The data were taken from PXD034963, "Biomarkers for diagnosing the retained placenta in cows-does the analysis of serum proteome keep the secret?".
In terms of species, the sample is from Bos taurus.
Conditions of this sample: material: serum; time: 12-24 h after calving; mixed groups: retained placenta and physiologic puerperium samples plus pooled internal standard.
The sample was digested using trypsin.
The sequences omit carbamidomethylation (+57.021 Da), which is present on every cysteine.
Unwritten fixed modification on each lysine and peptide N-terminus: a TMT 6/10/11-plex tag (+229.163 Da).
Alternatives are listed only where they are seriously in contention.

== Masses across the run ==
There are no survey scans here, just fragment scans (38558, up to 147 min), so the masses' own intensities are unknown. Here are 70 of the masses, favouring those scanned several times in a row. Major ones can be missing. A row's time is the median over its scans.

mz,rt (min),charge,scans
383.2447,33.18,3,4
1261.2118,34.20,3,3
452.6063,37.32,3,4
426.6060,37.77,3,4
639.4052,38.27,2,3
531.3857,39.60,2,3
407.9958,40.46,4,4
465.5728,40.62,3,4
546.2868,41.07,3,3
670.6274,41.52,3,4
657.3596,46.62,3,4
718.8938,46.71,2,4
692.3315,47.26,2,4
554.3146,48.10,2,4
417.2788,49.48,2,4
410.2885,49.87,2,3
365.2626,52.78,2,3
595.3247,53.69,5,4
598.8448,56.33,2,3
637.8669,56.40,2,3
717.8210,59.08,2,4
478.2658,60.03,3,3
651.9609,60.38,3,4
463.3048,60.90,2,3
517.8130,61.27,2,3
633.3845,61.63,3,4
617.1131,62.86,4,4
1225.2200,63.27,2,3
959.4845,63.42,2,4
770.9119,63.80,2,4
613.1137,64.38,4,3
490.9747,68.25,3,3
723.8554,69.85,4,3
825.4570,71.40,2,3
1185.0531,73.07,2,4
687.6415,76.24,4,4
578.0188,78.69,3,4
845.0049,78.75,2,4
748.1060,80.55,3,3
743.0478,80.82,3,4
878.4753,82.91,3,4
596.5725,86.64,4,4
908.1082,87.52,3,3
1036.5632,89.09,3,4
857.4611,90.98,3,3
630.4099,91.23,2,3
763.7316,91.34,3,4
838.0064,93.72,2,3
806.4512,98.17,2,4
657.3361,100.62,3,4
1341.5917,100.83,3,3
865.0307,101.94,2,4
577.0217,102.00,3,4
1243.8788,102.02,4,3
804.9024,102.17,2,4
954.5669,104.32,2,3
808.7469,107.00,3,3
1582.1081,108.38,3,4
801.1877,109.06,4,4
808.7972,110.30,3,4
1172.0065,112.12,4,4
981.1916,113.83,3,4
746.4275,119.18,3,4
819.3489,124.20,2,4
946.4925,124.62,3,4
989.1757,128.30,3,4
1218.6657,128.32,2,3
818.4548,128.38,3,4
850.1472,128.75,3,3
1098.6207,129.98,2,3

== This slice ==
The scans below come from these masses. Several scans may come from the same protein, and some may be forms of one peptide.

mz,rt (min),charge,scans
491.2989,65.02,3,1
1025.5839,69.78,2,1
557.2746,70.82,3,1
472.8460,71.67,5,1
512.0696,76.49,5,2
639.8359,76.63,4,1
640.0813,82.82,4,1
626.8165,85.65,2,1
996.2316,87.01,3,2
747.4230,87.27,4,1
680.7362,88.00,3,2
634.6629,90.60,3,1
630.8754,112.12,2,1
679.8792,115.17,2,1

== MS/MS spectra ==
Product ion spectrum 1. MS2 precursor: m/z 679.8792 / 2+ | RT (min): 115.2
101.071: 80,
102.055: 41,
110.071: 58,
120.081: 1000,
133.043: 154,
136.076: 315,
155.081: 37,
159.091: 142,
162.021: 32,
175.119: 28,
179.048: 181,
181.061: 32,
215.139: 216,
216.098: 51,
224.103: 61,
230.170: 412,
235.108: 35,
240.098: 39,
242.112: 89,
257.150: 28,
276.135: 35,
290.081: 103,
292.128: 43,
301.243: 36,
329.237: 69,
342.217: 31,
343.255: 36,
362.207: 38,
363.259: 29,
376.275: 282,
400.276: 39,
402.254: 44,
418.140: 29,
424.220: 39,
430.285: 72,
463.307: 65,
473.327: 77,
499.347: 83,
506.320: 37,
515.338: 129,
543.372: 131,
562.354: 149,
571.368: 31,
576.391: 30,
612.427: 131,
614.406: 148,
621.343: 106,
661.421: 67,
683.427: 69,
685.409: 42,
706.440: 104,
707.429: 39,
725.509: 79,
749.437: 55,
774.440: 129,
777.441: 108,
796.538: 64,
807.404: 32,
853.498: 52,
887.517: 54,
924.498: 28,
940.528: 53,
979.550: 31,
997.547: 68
Peak labels: y1 +T(-h2o) = 102.055, y2 +L = 215.139, y3 +F = 362.207, b1 +V = 329.237, b2 +T = 430.285, b3 +I = 543.372, b4 +Y = 706.440, b5 +F = 853.498, b6 +S = 940.528, b7 +G = 997.547, b7-H2O = 979.550, a1 = 301.243, int. FSG = 292.128, int. IYF = 424.220, Imm-F = 120.081, Imm-Y = 136.076, tag ion = 230.170
Top hit: VTIYFSGFLT(-h2o)
Chance of being right: 0.90
From: Protein HP-20 homolog (Q2KIT0)

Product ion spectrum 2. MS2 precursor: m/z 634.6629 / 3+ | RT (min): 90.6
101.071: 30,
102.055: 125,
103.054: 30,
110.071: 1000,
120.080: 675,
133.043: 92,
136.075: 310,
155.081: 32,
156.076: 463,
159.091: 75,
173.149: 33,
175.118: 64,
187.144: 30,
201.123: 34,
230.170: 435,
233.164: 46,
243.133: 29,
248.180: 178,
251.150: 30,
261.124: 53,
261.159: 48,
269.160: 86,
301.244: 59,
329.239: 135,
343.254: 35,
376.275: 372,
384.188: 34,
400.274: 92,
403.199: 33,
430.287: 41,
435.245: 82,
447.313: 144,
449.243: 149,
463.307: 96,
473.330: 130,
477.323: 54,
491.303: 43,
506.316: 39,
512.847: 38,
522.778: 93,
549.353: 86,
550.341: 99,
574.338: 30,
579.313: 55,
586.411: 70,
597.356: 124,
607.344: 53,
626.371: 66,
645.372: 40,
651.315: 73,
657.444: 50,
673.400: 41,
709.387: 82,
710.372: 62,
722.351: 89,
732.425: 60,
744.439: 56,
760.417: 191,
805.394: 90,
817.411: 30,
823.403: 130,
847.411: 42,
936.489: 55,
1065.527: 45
Peak labels: y1 +H = 156.076, y2 +L = 269.160, y3 +D = 384.188, b1 +V = 329.239, b4 +PGN = 597.356, b5 +Y = 760.417, b6++ +H = 449.243, b7++ +F = 522.778, b8++ +L = 579.313, b10++ +FD = 710.372, b12++ +VD = 817.411, y2-H2O = 251.150, a1 = 301.244, a5 = 732.425, int. PG = 155.081, int. FL-CO = 233.164, int. FL = 261.159, Imm-H = 110.071, Imm-F = 120.080, Imm-Y = 136.075, tag ion = 230.170
Top hit: VPGNYHFLFDVDLH
Chance of being right: 0.99
From: Protein HP-20 homolog (Q2KIT0)

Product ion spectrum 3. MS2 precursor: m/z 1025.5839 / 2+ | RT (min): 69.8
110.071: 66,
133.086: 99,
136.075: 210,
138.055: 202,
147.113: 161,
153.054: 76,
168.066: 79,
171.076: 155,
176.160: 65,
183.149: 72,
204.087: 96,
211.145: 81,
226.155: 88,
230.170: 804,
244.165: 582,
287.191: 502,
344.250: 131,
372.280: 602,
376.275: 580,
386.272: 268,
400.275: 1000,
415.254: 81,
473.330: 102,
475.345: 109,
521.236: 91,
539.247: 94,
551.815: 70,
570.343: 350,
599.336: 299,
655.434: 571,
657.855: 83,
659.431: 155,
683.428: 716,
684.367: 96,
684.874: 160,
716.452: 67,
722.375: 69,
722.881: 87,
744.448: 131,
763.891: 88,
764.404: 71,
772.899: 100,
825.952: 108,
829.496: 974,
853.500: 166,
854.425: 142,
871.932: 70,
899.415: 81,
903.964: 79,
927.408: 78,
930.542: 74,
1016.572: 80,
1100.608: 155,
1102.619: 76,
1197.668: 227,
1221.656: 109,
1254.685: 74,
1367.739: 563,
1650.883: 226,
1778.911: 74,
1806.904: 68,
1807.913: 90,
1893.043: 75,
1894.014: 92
Peak labels: y1 +K = 376.275, y2 +V = 475.345, y4 +PS = 659.431, y5 +G = 716.452, y6 +P(ox) = 829.496, y7 +T = 930.542, y9 +P(ox)G = 1100.608, y10 +P = 1197.668, y10++ = 599.336, y11 +G = 1254.685, y12 +P(ox) = 1367.739, y12++ = 684.367, y15 +P(ox)GL = 1650.883, y15++ = 825.952, b1 +G = 287.191, b2 +I = 400.275, b4 +P(ox)G = 570.343, b5 +L = 683.428, b7 +P(ox)G = 853.500, b11 = 1221.656, b10-H2O = 1102.619, a2 = 372.280, a5 = 655.434, prec-H2O++ = 1016.572, int. P(ox)G = 171.076, int. P(ox)GPP(ox)GT = 539.247, tag ion = 230.170, y12++ 13C = 684.874
Top hit: GIP(ox)GLP(ox)GPP(ox)GTP(ox)GPSVK
Chance of being right: 0.75
From: Protein HP-20 homolog (Q2KIT0), if the peptide is right

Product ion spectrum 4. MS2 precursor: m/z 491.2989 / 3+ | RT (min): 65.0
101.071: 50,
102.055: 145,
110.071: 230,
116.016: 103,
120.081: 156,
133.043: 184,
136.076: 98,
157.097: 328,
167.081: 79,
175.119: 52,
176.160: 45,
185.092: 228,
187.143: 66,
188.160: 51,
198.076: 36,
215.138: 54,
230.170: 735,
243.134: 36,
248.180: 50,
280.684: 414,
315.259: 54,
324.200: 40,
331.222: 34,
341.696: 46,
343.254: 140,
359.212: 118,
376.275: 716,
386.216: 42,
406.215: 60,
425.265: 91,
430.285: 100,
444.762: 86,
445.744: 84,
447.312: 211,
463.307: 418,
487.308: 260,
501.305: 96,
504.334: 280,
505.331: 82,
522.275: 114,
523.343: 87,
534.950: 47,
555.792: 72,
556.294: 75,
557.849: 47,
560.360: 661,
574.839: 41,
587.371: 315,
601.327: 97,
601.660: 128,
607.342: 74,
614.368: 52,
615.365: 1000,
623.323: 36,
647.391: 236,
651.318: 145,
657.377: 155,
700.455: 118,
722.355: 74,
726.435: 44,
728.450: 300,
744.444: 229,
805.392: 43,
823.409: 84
Peak labels: y1 +K = 376.275, y2 +S = 463.307, y3 +P = 560.360, y3++ = 280.684, y4 +S = 647.391, y4++ = 324.200, y5 +P = 744.444, b1 +L = 343.254, b2 +S = 430.285, b3 +G = 487.308, b4 +Q = 615.365, b5 +L = 728.450, y5-H2O = 726.435, a1 = 315.259, a4 = 587.371, a5 = 700.455, int. PS-CO = 157.097, int. PS-H2O = 167.081, int. PS = 185.092, Imm-Q = 101.071, tag ion = 230.170
Top hit: LSGQLPSPSK
Chance of being right: 0.99
From: Protein HP-20 homolog (Q2KIT0)

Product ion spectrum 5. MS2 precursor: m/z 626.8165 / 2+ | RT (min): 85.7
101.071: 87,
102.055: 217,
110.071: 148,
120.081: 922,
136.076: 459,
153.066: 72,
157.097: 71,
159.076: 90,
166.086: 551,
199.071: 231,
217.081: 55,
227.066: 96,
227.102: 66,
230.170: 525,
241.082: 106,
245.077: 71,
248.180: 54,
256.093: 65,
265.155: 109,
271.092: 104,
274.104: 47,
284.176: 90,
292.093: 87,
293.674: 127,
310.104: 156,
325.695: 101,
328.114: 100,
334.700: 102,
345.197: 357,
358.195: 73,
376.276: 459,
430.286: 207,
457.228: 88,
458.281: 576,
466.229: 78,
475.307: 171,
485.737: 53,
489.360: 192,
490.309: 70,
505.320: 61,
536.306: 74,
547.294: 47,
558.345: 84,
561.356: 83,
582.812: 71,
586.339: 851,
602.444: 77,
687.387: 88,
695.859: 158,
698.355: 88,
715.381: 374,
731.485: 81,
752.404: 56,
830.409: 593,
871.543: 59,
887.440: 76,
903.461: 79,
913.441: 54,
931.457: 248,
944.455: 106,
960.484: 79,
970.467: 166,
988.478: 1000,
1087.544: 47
Peak labels: y1 +F = 166.086, y2 +V = 265.155, b1 +D = 345.197, b2 +L = 458.281, b3 +Q = 586.339, b4 +E = 715.381, b5 +D = 830.409, b6 +T = 931.457, b7 +G = 988.478, b8 +V = 1087.544, b4-NH3 = 698.355, b6-H2O = 913.441, b7-H2O = 970.467, a2 = 430.286, a3 = 558.345, a4 = 687.387, a6 = 903.461, a7 = 960.484, int. GV = 157.097, int. TG = 159.076, int. DT-H2O = 199.071, int. DT = 217.081, int. ED-H2O = 227.066, int. ED = 245.077, int. DTG-H2O = 256.093, int. DTG = 274.104, Imm-Q = 101.071, Imm-E = 102.055, Imm-F = 120.081, tag ion = 230.170
Top hit: DLQEDTGVF
Chance of being right: 0.99
From: Protein HP-20 homolog (Q2KIT0)

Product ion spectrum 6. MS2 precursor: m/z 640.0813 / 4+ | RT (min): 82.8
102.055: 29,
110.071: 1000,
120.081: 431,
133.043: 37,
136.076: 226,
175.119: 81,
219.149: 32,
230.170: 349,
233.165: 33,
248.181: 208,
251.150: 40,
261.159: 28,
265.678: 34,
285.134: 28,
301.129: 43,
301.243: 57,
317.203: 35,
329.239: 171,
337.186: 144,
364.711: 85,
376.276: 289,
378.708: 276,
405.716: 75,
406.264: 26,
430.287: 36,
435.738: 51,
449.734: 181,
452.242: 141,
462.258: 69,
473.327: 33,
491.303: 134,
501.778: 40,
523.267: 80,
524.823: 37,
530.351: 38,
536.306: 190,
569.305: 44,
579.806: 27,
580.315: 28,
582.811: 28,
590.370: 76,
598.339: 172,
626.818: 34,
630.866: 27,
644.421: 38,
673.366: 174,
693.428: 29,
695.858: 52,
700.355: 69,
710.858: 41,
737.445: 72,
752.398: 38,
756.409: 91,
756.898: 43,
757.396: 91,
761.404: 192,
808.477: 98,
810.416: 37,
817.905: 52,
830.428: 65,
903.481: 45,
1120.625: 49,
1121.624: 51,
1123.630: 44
Peak labels: y1 +K = 376.276, y2 +C = 536.306, y3 +H = 673.366, y3++ = 337.186, y4++ +H = 405.716, y5++ +L = 462.258, y7++ +VD = 569.305, y8++ +D = 626.818, y9++ +F = 700.355, y10++ +L = 756.898, y11++ +F = 830.428, b1 +V = 329.239, b4 +PGN(deam) = 598.339, b5 +Y = 761.404, b6++ +H = 449.734, b7++ +F = 523.267, b8++ +L = 579.806, b10++ +FD = 710.858, b12++ +VD = 817.905, a1 = 301.243, int. FL-CO = 233.165, int. LH = 251.150, int. FL = 261.159, int. HF = 285.134, int. YH = 301.129, Imm-H = 110.071, Imm-F = 120.081, Imm-C(cam) = 133.043, Imm-Y = 136.076, tag ion = 230.170
Top hit: VPGN(deam)YHFLFDVDLHHCK
Chance of being right: 0.95
From: Protein HP-20 homolog (Q2KIT0)

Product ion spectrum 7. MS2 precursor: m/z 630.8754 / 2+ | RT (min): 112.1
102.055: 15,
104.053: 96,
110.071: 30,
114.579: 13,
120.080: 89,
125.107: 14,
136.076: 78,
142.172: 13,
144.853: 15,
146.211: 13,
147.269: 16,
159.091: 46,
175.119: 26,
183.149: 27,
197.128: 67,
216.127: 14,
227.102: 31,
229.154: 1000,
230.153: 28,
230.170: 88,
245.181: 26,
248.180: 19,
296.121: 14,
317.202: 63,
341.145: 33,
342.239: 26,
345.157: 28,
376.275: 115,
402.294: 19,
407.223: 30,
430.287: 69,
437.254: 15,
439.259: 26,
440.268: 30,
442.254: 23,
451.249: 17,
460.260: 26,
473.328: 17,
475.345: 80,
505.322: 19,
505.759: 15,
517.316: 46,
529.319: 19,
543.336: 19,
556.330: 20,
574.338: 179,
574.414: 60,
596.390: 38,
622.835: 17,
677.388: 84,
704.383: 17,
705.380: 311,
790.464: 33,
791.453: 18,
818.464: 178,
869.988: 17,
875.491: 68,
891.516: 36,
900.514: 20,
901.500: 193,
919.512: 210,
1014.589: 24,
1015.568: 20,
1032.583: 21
Peak labels: y2 +PL = 229.154, y3 +L = 342.239, b1 +S = 317.202, b2 +L = 430.287, b3 +S = 517.316, b4 +G = 574.338, b5 +M = 705.380, b6 +L = 818.464, b7 +T = 919.512, b4-H2O = 556.330, b7-H2O = 901.500, b8-H2O = 1014.589, a2 = 402.294, a5 = 677.388, a6 = 790.464, a7 = 891.516, Imm-M = 104.053, tag ion = 230.170
Top hit: SLSGMLTLPL
Chance of being right: 0.99
From: Protein HP-20 homolog (Q2KIT0)

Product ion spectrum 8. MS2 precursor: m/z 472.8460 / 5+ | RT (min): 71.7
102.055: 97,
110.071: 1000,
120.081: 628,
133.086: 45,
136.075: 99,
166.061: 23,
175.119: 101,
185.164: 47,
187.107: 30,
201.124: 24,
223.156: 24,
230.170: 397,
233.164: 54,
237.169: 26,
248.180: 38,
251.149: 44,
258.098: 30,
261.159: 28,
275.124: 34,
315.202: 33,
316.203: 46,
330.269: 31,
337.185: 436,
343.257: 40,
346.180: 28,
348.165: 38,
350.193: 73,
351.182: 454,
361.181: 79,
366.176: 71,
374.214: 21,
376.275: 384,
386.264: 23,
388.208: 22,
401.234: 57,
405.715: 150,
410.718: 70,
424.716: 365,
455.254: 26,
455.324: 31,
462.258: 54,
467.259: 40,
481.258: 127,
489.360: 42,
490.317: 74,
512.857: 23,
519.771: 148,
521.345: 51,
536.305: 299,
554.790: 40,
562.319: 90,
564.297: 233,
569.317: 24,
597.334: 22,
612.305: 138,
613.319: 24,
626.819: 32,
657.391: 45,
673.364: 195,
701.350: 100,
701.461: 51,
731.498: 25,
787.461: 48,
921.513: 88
Against scan 6, this peptide measures about 197.10 Da lighter. Recurring here: that scan's y1, y2, y3, y3++, y4++, y5++ and y8++. Moved by the same mass, divided by the ion's charge: that scan's b4 to 401.234 (b2 here), b5 to 564.297 (b3 here), b6++ to 351.182 (b4++ here), b7++ to 424.716 (b5++ here), b8++ to 481.258 (b6++ here).
Peak labels: y1 +K = 376.275, y2 +C = 536.305, y3 +H = 673.364, y3++ = 337.185, y4++ +H = 405.715, y5++ +L = 462.258, y6++ +D = 519.771, y8++ +DV = 626.819, b2 +GN = 401.234, b3 +Y = 564.297, b4 +H = 701.350, b4++ = 351.182, b5++ +F = 424.716, b6++ +L = 481.258, b7++ +F = 554.790, b8++ +D = 612.305, int. LH-CO = 223.156, int. FL-CO = 233.164, int. LH = 251.149, int. FL = 261.159, int. HH = 275.124, int. DLH = 366.176, int. LHH = 388.208, Imm-H = 110.071, Imm-F = 120.081, Imm-Y = 136.075, tag ion = 230.170
Top hit: GNYHFLFDVDLHHCK
Chance of being right: 0.99
From: Protein HP-20 homolog (Q2KIT0)

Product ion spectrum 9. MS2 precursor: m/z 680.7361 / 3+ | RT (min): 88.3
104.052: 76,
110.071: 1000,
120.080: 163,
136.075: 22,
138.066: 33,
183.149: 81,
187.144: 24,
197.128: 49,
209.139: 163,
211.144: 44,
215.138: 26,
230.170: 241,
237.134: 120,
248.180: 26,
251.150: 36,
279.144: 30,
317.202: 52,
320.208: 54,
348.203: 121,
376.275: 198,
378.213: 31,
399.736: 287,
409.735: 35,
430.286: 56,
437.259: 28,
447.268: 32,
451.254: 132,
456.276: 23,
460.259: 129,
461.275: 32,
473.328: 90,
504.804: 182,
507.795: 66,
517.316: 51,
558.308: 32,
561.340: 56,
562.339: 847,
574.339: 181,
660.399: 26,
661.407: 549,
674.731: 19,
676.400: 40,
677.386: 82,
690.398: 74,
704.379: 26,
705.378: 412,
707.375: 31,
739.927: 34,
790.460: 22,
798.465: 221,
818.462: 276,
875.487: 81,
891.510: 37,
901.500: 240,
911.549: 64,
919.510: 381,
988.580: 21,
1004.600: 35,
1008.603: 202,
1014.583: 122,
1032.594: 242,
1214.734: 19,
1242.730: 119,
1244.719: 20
Against scan 7, the neutral mass is about 779.45 Da heavier. The peaks in common include that scan's b1, b2, b3, b4, b5, b6 and b7. Moved by the same mass: that scan's y2 to 1008.603 (y7 here).
Peak labels: y1 +K = 376.275, y3 +GE = 562.339, y4 +V = 661.407, y5 +H = 798.465, y5++ = 399.736, y6 +L = 911.549, y6++ = 456.276, y7 +P = 1008.603, y7++ = 504.804, b1 +S = 317.202, b2 +L = 430.286, b3 +S = 517.316, b4 +G = 574.339, b5 +M = 705.378, b6 +L = 818.462, b7 +T = 919.510, b8 +L = 1032.594, b10 +PL = 1242.730, b11++ +H = 690.398, b12++ +V = 739.927, y6-H2O++ = 447.268, b7-H2O = 901.500, b8-H2O = 1014.583, a5 = 677.386, a7 = 891.510, a8 = 1004.600, a10 = 1214.734, prec-H2O+++ = 674.731, int. LP-CO = 183.149, int. LT-CO = 187.144, int. LT-H2O = 197.128, int. HV-CO = 209.139, int. LP = 211.144, int. LT = 215.138, int. HV = 237.134, int. LH = 251.150, int. PLH = 348.203, Imm-M = 104.052, Imm-H = 110.071, tag ion = 230.170
Top hit: SLSGMLTLPLHVGEK
Chance of being right: 0.99
From: Protein HP-20 homolog (Q2KIT0)

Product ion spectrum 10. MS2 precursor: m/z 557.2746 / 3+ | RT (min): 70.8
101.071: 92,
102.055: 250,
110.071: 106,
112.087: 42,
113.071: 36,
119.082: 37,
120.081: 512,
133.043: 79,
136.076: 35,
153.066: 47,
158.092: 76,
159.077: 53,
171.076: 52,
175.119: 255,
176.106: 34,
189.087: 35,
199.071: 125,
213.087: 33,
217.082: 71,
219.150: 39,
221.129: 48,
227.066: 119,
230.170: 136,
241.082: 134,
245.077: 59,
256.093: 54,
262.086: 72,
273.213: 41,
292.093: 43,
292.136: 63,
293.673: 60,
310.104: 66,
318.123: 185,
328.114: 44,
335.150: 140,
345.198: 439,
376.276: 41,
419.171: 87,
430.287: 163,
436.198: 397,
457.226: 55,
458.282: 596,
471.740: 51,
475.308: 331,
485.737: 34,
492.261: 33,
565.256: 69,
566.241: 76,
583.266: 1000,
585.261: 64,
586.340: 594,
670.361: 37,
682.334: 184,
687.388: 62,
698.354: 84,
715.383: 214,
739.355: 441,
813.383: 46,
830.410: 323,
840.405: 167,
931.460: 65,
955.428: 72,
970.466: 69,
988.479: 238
Against scan 5, this peptide measures about 417.18 Da heavier. Shared peaks include that scan's b1, b2, b3, b4, b5, b6 and b7. Shifted by that mass: that scan's y1 to 583.266 (y4 here), y2 to 682.334 (y5 here).
Peak labels: y1 +R = 175.119, y2 +C = 335.150, y3 +T = 436.198, y4 +F = 583.266, y4++ = 292.136, y5 +V = 682.334, y6 +G = 739.355, y7 +T = 840.405, y8 +D = 955.428, b1 +D = 345.198, b2 +L = 458.282, b3 +Q = 586.340, b4 +E = 715.383, b5 +D = 830.410, b6 +T = 931.460, b7 +G = 988.479, y1-NH3 = 158.092, y2-NH3 = 318.123, y3-NH3 = 419.171, y4-H2O = 565.256, y4-NH3 = 566.241, b4-NH3 = 698.354, b5-NH3 = 813.383, b7-H2O = 970.466, a2 = 430.287, a4 = 687.388, int. TG = 159.077, int. DT-CO = 189.087, int. DT-H2O = 199.071, int. DT = 217.082, int. ED-H2O = 227.066, int. ED = 245.077, int. TC = 262.086, Imm-Q = 101.071, Imm-E = 102.055, Imm-R-NH3 = 112.087, Imm-F = 120.081, Imm-C(cam) = 133.043, tag ion = 230.170
Top hit: DLQEDTGVFTCR
Chance of being right: 0.99
From: Protein HP-20 homolog (Q2KIT0)

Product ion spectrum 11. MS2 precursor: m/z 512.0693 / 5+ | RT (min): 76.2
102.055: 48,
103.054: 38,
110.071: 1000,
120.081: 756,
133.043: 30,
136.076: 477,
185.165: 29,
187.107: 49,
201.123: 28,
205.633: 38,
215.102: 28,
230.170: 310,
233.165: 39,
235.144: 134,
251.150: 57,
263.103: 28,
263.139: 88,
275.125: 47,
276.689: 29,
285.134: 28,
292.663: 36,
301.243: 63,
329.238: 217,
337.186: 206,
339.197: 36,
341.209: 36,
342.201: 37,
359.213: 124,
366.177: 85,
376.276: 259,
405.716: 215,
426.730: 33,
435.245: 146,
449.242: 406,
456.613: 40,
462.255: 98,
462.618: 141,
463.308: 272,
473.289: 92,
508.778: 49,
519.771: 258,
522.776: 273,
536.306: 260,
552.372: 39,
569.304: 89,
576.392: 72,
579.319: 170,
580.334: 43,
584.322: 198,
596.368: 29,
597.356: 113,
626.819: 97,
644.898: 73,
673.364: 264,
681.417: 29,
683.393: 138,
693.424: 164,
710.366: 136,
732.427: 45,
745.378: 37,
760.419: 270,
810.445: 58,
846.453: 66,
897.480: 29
Relative to scan 6, this peptide measures about 0.99 Da lighter. The peaks in common include that scan's y1, y2, y3, y3++, y4++, y5++, y7++ and y8++. Shifted by that mass, divided by the ion's charge: that scan's b4 to 597.356, b5 to 760.419, b6++ to 449.242, b7++ to 522.776, b8++ to 579.319.
Peak labels: y1 +K = 376.276, y2 +C = 536.306, y3 +H = 673.364, y3++ = 337.186, y4++ +H = 405.716, y5++ +L = 462.255, y6++ +D = 519.771, y7++ +V = 569.304, y8++ +D = 626.819, b1 +V = 329.238, b4 +PGN = 597.356, b5 +Y = 760.419, b6 +H = 897.480, b6++ = 449.242, b7++ +F = 522.776, b8++ +L = 579.319, b10++ +FD = 710.366, b4-NH3 = 580.334, a1 = 301.243, a5 = 732.427, int. DV-CO = 187.107, int. DV = 215.102, int. LH = 251.150, int. FD = 263.103, int. HH = 275.125, int. HF = 285.134, int. DLH = 366.177, Imm-H = 110.071, Imm-F = 120.081, Imm-C(cam) = 133.043, Imm-Y = 136.076, tag ion = 230.170
Top hit: VPGNYHFLFDVDLHHCK
Chance of being right: 0.99
From: Protein HP-20 homolog (Q2KIT0)
Probably mixed in: EPQVYVLDPPKEELSK (5+), giving y2 = 463.308, y3 = 576.392, b3 = 584.322, b4 = 683.393, b5 = 846.453

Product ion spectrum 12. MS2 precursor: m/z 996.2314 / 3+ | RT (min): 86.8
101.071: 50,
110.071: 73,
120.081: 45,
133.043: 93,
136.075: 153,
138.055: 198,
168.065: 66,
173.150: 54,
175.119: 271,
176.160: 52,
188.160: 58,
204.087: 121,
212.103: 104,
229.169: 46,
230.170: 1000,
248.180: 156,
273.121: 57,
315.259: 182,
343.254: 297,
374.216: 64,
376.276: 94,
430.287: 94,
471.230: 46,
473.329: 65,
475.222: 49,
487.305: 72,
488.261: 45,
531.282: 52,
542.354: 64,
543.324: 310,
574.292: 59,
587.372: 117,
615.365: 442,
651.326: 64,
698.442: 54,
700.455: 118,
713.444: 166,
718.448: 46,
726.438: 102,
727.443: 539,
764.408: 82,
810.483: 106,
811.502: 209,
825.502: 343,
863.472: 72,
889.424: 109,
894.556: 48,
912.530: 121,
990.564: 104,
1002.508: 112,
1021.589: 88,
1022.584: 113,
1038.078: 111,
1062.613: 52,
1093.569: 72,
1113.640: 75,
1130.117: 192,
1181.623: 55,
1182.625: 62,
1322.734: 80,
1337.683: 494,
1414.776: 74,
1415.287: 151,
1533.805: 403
Relative to scan 4, the neutral mass is about 1514.80 Da heavier. The peaks in common include that scan's b1, b2, b3 and b4. Shifted by that mass, divided by the ion's charge: scan 4's y3++ to 1038.078 (y16++ here).
Peak labels: y1 +R = 175.119, y3 +AQ = 374.216, y4 +N = 488.261, y5 +Y = 651.326, y6 +L = 764.408, y7 +V = 863.472, y9 +TE = 1093.569, y11 +PF = 1337.683, y13 +PV = 1533.805, y16++ +PSK = 1038.078, y18++ +PS = 1130.117, y22++ = 1322.734, b1 +L = 343.254, b2 +S = 430.287, b3 +G = 487.305, b4 +Q = 615.365, b6 +LP = 825.502, b7 +S = 912.530, b10++ +PSK = 727.443, b16++ = 1062.613, y4-NH3 = 471.230, b10-H2O++ = 718.448, a1 = 315.259, a4 = 587.372, prec-NH3+++ = 990.564, int. SGQ = 273.121, int. PFTE = 475.222, int. PSK = 542.354, int. PSPSK = 726.438, Imm-Q = 101.071, Imm-F = 120.081, Imm-Y = 136.075, tag ion = 230.170
Top hit: LSGQLPSPSKPVPFTEVLYNAQR
Chance of being right: 0.99
From: Protein HP-20 homolog (Q2KIT0)

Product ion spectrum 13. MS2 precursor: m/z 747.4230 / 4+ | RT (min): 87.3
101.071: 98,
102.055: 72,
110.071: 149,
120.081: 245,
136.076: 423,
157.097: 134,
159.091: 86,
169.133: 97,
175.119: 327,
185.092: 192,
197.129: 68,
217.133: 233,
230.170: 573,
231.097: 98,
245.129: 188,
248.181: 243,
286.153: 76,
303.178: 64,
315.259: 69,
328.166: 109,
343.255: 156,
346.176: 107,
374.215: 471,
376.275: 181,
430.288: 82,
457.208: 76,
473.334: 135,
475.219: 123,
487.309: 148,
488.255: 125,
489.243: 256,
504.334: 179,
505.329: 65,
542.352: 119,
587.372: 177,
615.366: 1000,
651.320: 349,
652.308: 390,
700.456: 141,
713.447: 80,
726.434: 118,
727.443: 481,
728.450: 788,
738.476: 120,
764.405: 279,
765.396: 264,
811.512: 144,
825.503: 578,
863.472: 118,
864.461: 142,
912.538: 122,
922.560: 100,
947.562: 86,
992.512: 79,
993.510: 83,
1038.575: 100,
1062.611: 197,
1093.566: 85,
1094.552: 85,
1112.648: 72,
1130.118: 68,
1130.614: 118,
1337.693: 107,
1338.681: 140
The same neutral mass as scan 12, in a different charge state. The peaks in common include that scan's y3, y4, y5, y6, y7, y9, y11 and y18++.
Peak labels: y1 +R = 175.119, y2 +Q = 303.178, y3 +A = 374.215, y4 +N = 488.255, y5 +Y = 651.320, y6 +L = 764.405, y7 +V = 863.472, y8 +E = 992.512, y9 +T = 1093.566, y11 +PF = 1337.693, y18++ = 1130.118, b1 +L = 343.255, b2 +S = 430.288, b3 +G = 487.309, b4 +Q = 615.366, b5 +L = 728.450, b6 +P = 825.503, b7 +S = 912.538, b10++ +PSK = 727.443, b14++ = 947.562, b16++ +TE = 1062.611, y2-NH3 = 286.153, a1 = 315.259, a4 = 587.372, a5 = 700.456, int. PS-CO = 157.097, int. PV-CO = 169.133, int. PS = 185.092, int. PV = 197.129, int. PF-CO = 217.133, int. TE = 231.097, int. PF = 245.129, int. PFT-H2O = 328.166, int. PFT = 346.176, int. PFTE = 475.219, int. PSK = 542.352, int. PSPSK = 726.434, int. PSKPV = 738.476, Imm-Q = 101.071, Imm-E = 102.055, Imm-F = 120.081, Imm-Y = 136.076, tag ion = 230.170, y8 13C = 993.510, y18++ 13C = 1130.614
Top hit: LSGQLPSPSKPVPFTEVLYNAQR
Chance of being right: 0.99
From: Protein HP-20 homolog (Q2KIT0)

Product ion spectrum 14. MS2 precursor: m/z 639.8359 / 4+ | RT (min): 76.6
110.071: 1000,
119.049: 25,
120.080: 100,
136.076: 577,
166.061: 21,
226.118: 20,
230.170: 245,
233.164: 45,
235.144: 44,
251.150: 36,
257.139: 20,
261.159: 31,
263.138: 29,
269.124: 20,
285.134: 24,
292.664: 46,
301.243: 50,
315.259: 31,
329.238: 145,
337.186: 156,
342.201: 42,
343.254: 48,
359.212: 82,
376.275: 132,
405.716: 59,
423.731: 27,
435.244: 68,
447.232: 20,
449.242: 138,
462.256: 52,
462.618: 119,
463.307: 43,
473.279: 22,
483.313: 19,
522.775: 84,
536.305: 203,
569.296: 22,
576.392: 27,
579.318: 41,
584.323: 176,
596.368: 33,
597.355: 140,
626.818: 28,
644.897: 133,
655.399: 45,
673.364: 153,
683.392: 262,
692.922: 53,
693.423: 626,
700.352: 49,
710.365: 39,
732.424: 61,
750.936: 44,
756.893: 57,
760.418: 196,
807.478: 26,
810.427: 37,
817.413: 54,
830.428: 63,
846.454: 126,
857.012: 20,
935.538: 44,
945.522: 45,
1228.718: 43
The same neutral mass as scan 11, at another charge and at about the same time. The peaks in common include that scan's b10++, y1, y2, y3, y3++, y4++, y5++ and y8++.
Peak labels: y1 +K = 376.275, y2 +C = 536.305, y3 +H = 673.364, y3++ = 337.186, y4 +H = 810.427, y4++ = 405.716, y5++ +L = 462.256, y8++ +DVD = 626.818, y9++ +F = 700.352, y10++ +L = 756.893, y11++ +F = 830.428, b1 +V = 329.238, b3 +PG = 483.313, b4 +N = 597.355, b5 +Y = 760.418, b6++ +H = 449.242, b7++ +F = 522.775, b8++ +L = 579.318, b10++ +FD = 710.365, b12++ +VD = 817.413, a1 = 301.243, a5 = 732.424, int. FL-CO = 233.164, int. LH = 251.150, int. HF-CO = 257.139, int. FL = 261.159, int. PGN = 269.124, int. HF = 285.134, Imm-H = 110.071, Imm-F = 120.080, Imm-Y = 136.076, tag ion = 230.170
Top hit: VPGNYHFLFDVDLHHCK
Chance of being right: 0.99
From: Protein HP-20 homolog (Q2KIT0)
Probably mixed in: EPQVYVLDPPKEELSK (4+), giving y2 = 463.307, y3 = 576.392, b3 = 584.323, b4 = 683.392, b5 = 846.454, b6 = 945.522

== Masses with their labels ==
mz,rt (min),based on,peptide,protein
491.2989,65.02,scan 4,LSGQLPSPSK,Protein HP-20 homolog (Q2KIT0)
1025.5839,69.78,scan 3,GIP(ox)GLP(ox)GPP(ox)GTP(ox)GPSVK (uncertain),"Protein HP-20 homolog (Q2KIT0), if the peptide is right"
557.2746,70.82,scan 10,DLQEDTGVFTCR,Protein HP-20 homolog (Q2KIT0)
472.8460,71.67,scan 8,GNYHFLFDVDLHHCK,Protein HP-20 homolog (Q2KIT0)
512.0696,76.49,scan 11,VPGNYHFLFDVDLHHCK,Protein HP-20 homolog (Q2KIT0)
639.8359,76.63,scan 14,VPGNYHFLFDVDLHHCK,Protein HP-20 homolog (Q2KIT0)
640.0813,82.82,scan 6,VPGN(deam)YHFLFDVDLHHCK,Protein HP-20 homolog (Q2KIT0)
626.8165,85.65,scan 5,DLQEDTGVF,Protein HP-20 homolog (Q2KIT0)
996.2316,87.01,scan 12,LSGQLPSPSKPVPFTEVLYNAQR,Protein HP-20 homolog (Q2KIT0)
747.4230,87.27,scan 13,LSGQLPSPSKPVPFTEVLYNAQR,Protein HP-20 homolog (Q2KIT0)
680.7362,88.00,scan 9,SLSGMLTLPLHVGEK,Protein HP-20 homolog (Q2KIT0)
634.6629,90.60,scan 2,VPGNYHFLFDVDLH,Protein HP-20 homolog (Q2KIT0)
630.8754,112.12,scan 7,SLSGMLTLPL,Protein HP-20 homolog (Q2KIT0)
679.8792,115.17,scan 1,VTIYFSGFLT(-h2o),Protein HP-20 homolog (Q2KIT0)

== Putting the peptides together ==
- Scans 1, 2, 4, 5, 6, 7, 8, 9, 10, 11, 12, 13 and 14: 10 peptides of Protein HP-20 homolog (Q2KIT0). These scans cover residues 75-126, 151-165 and 182-191 of its 191 residues. Scan 3 may belong here too.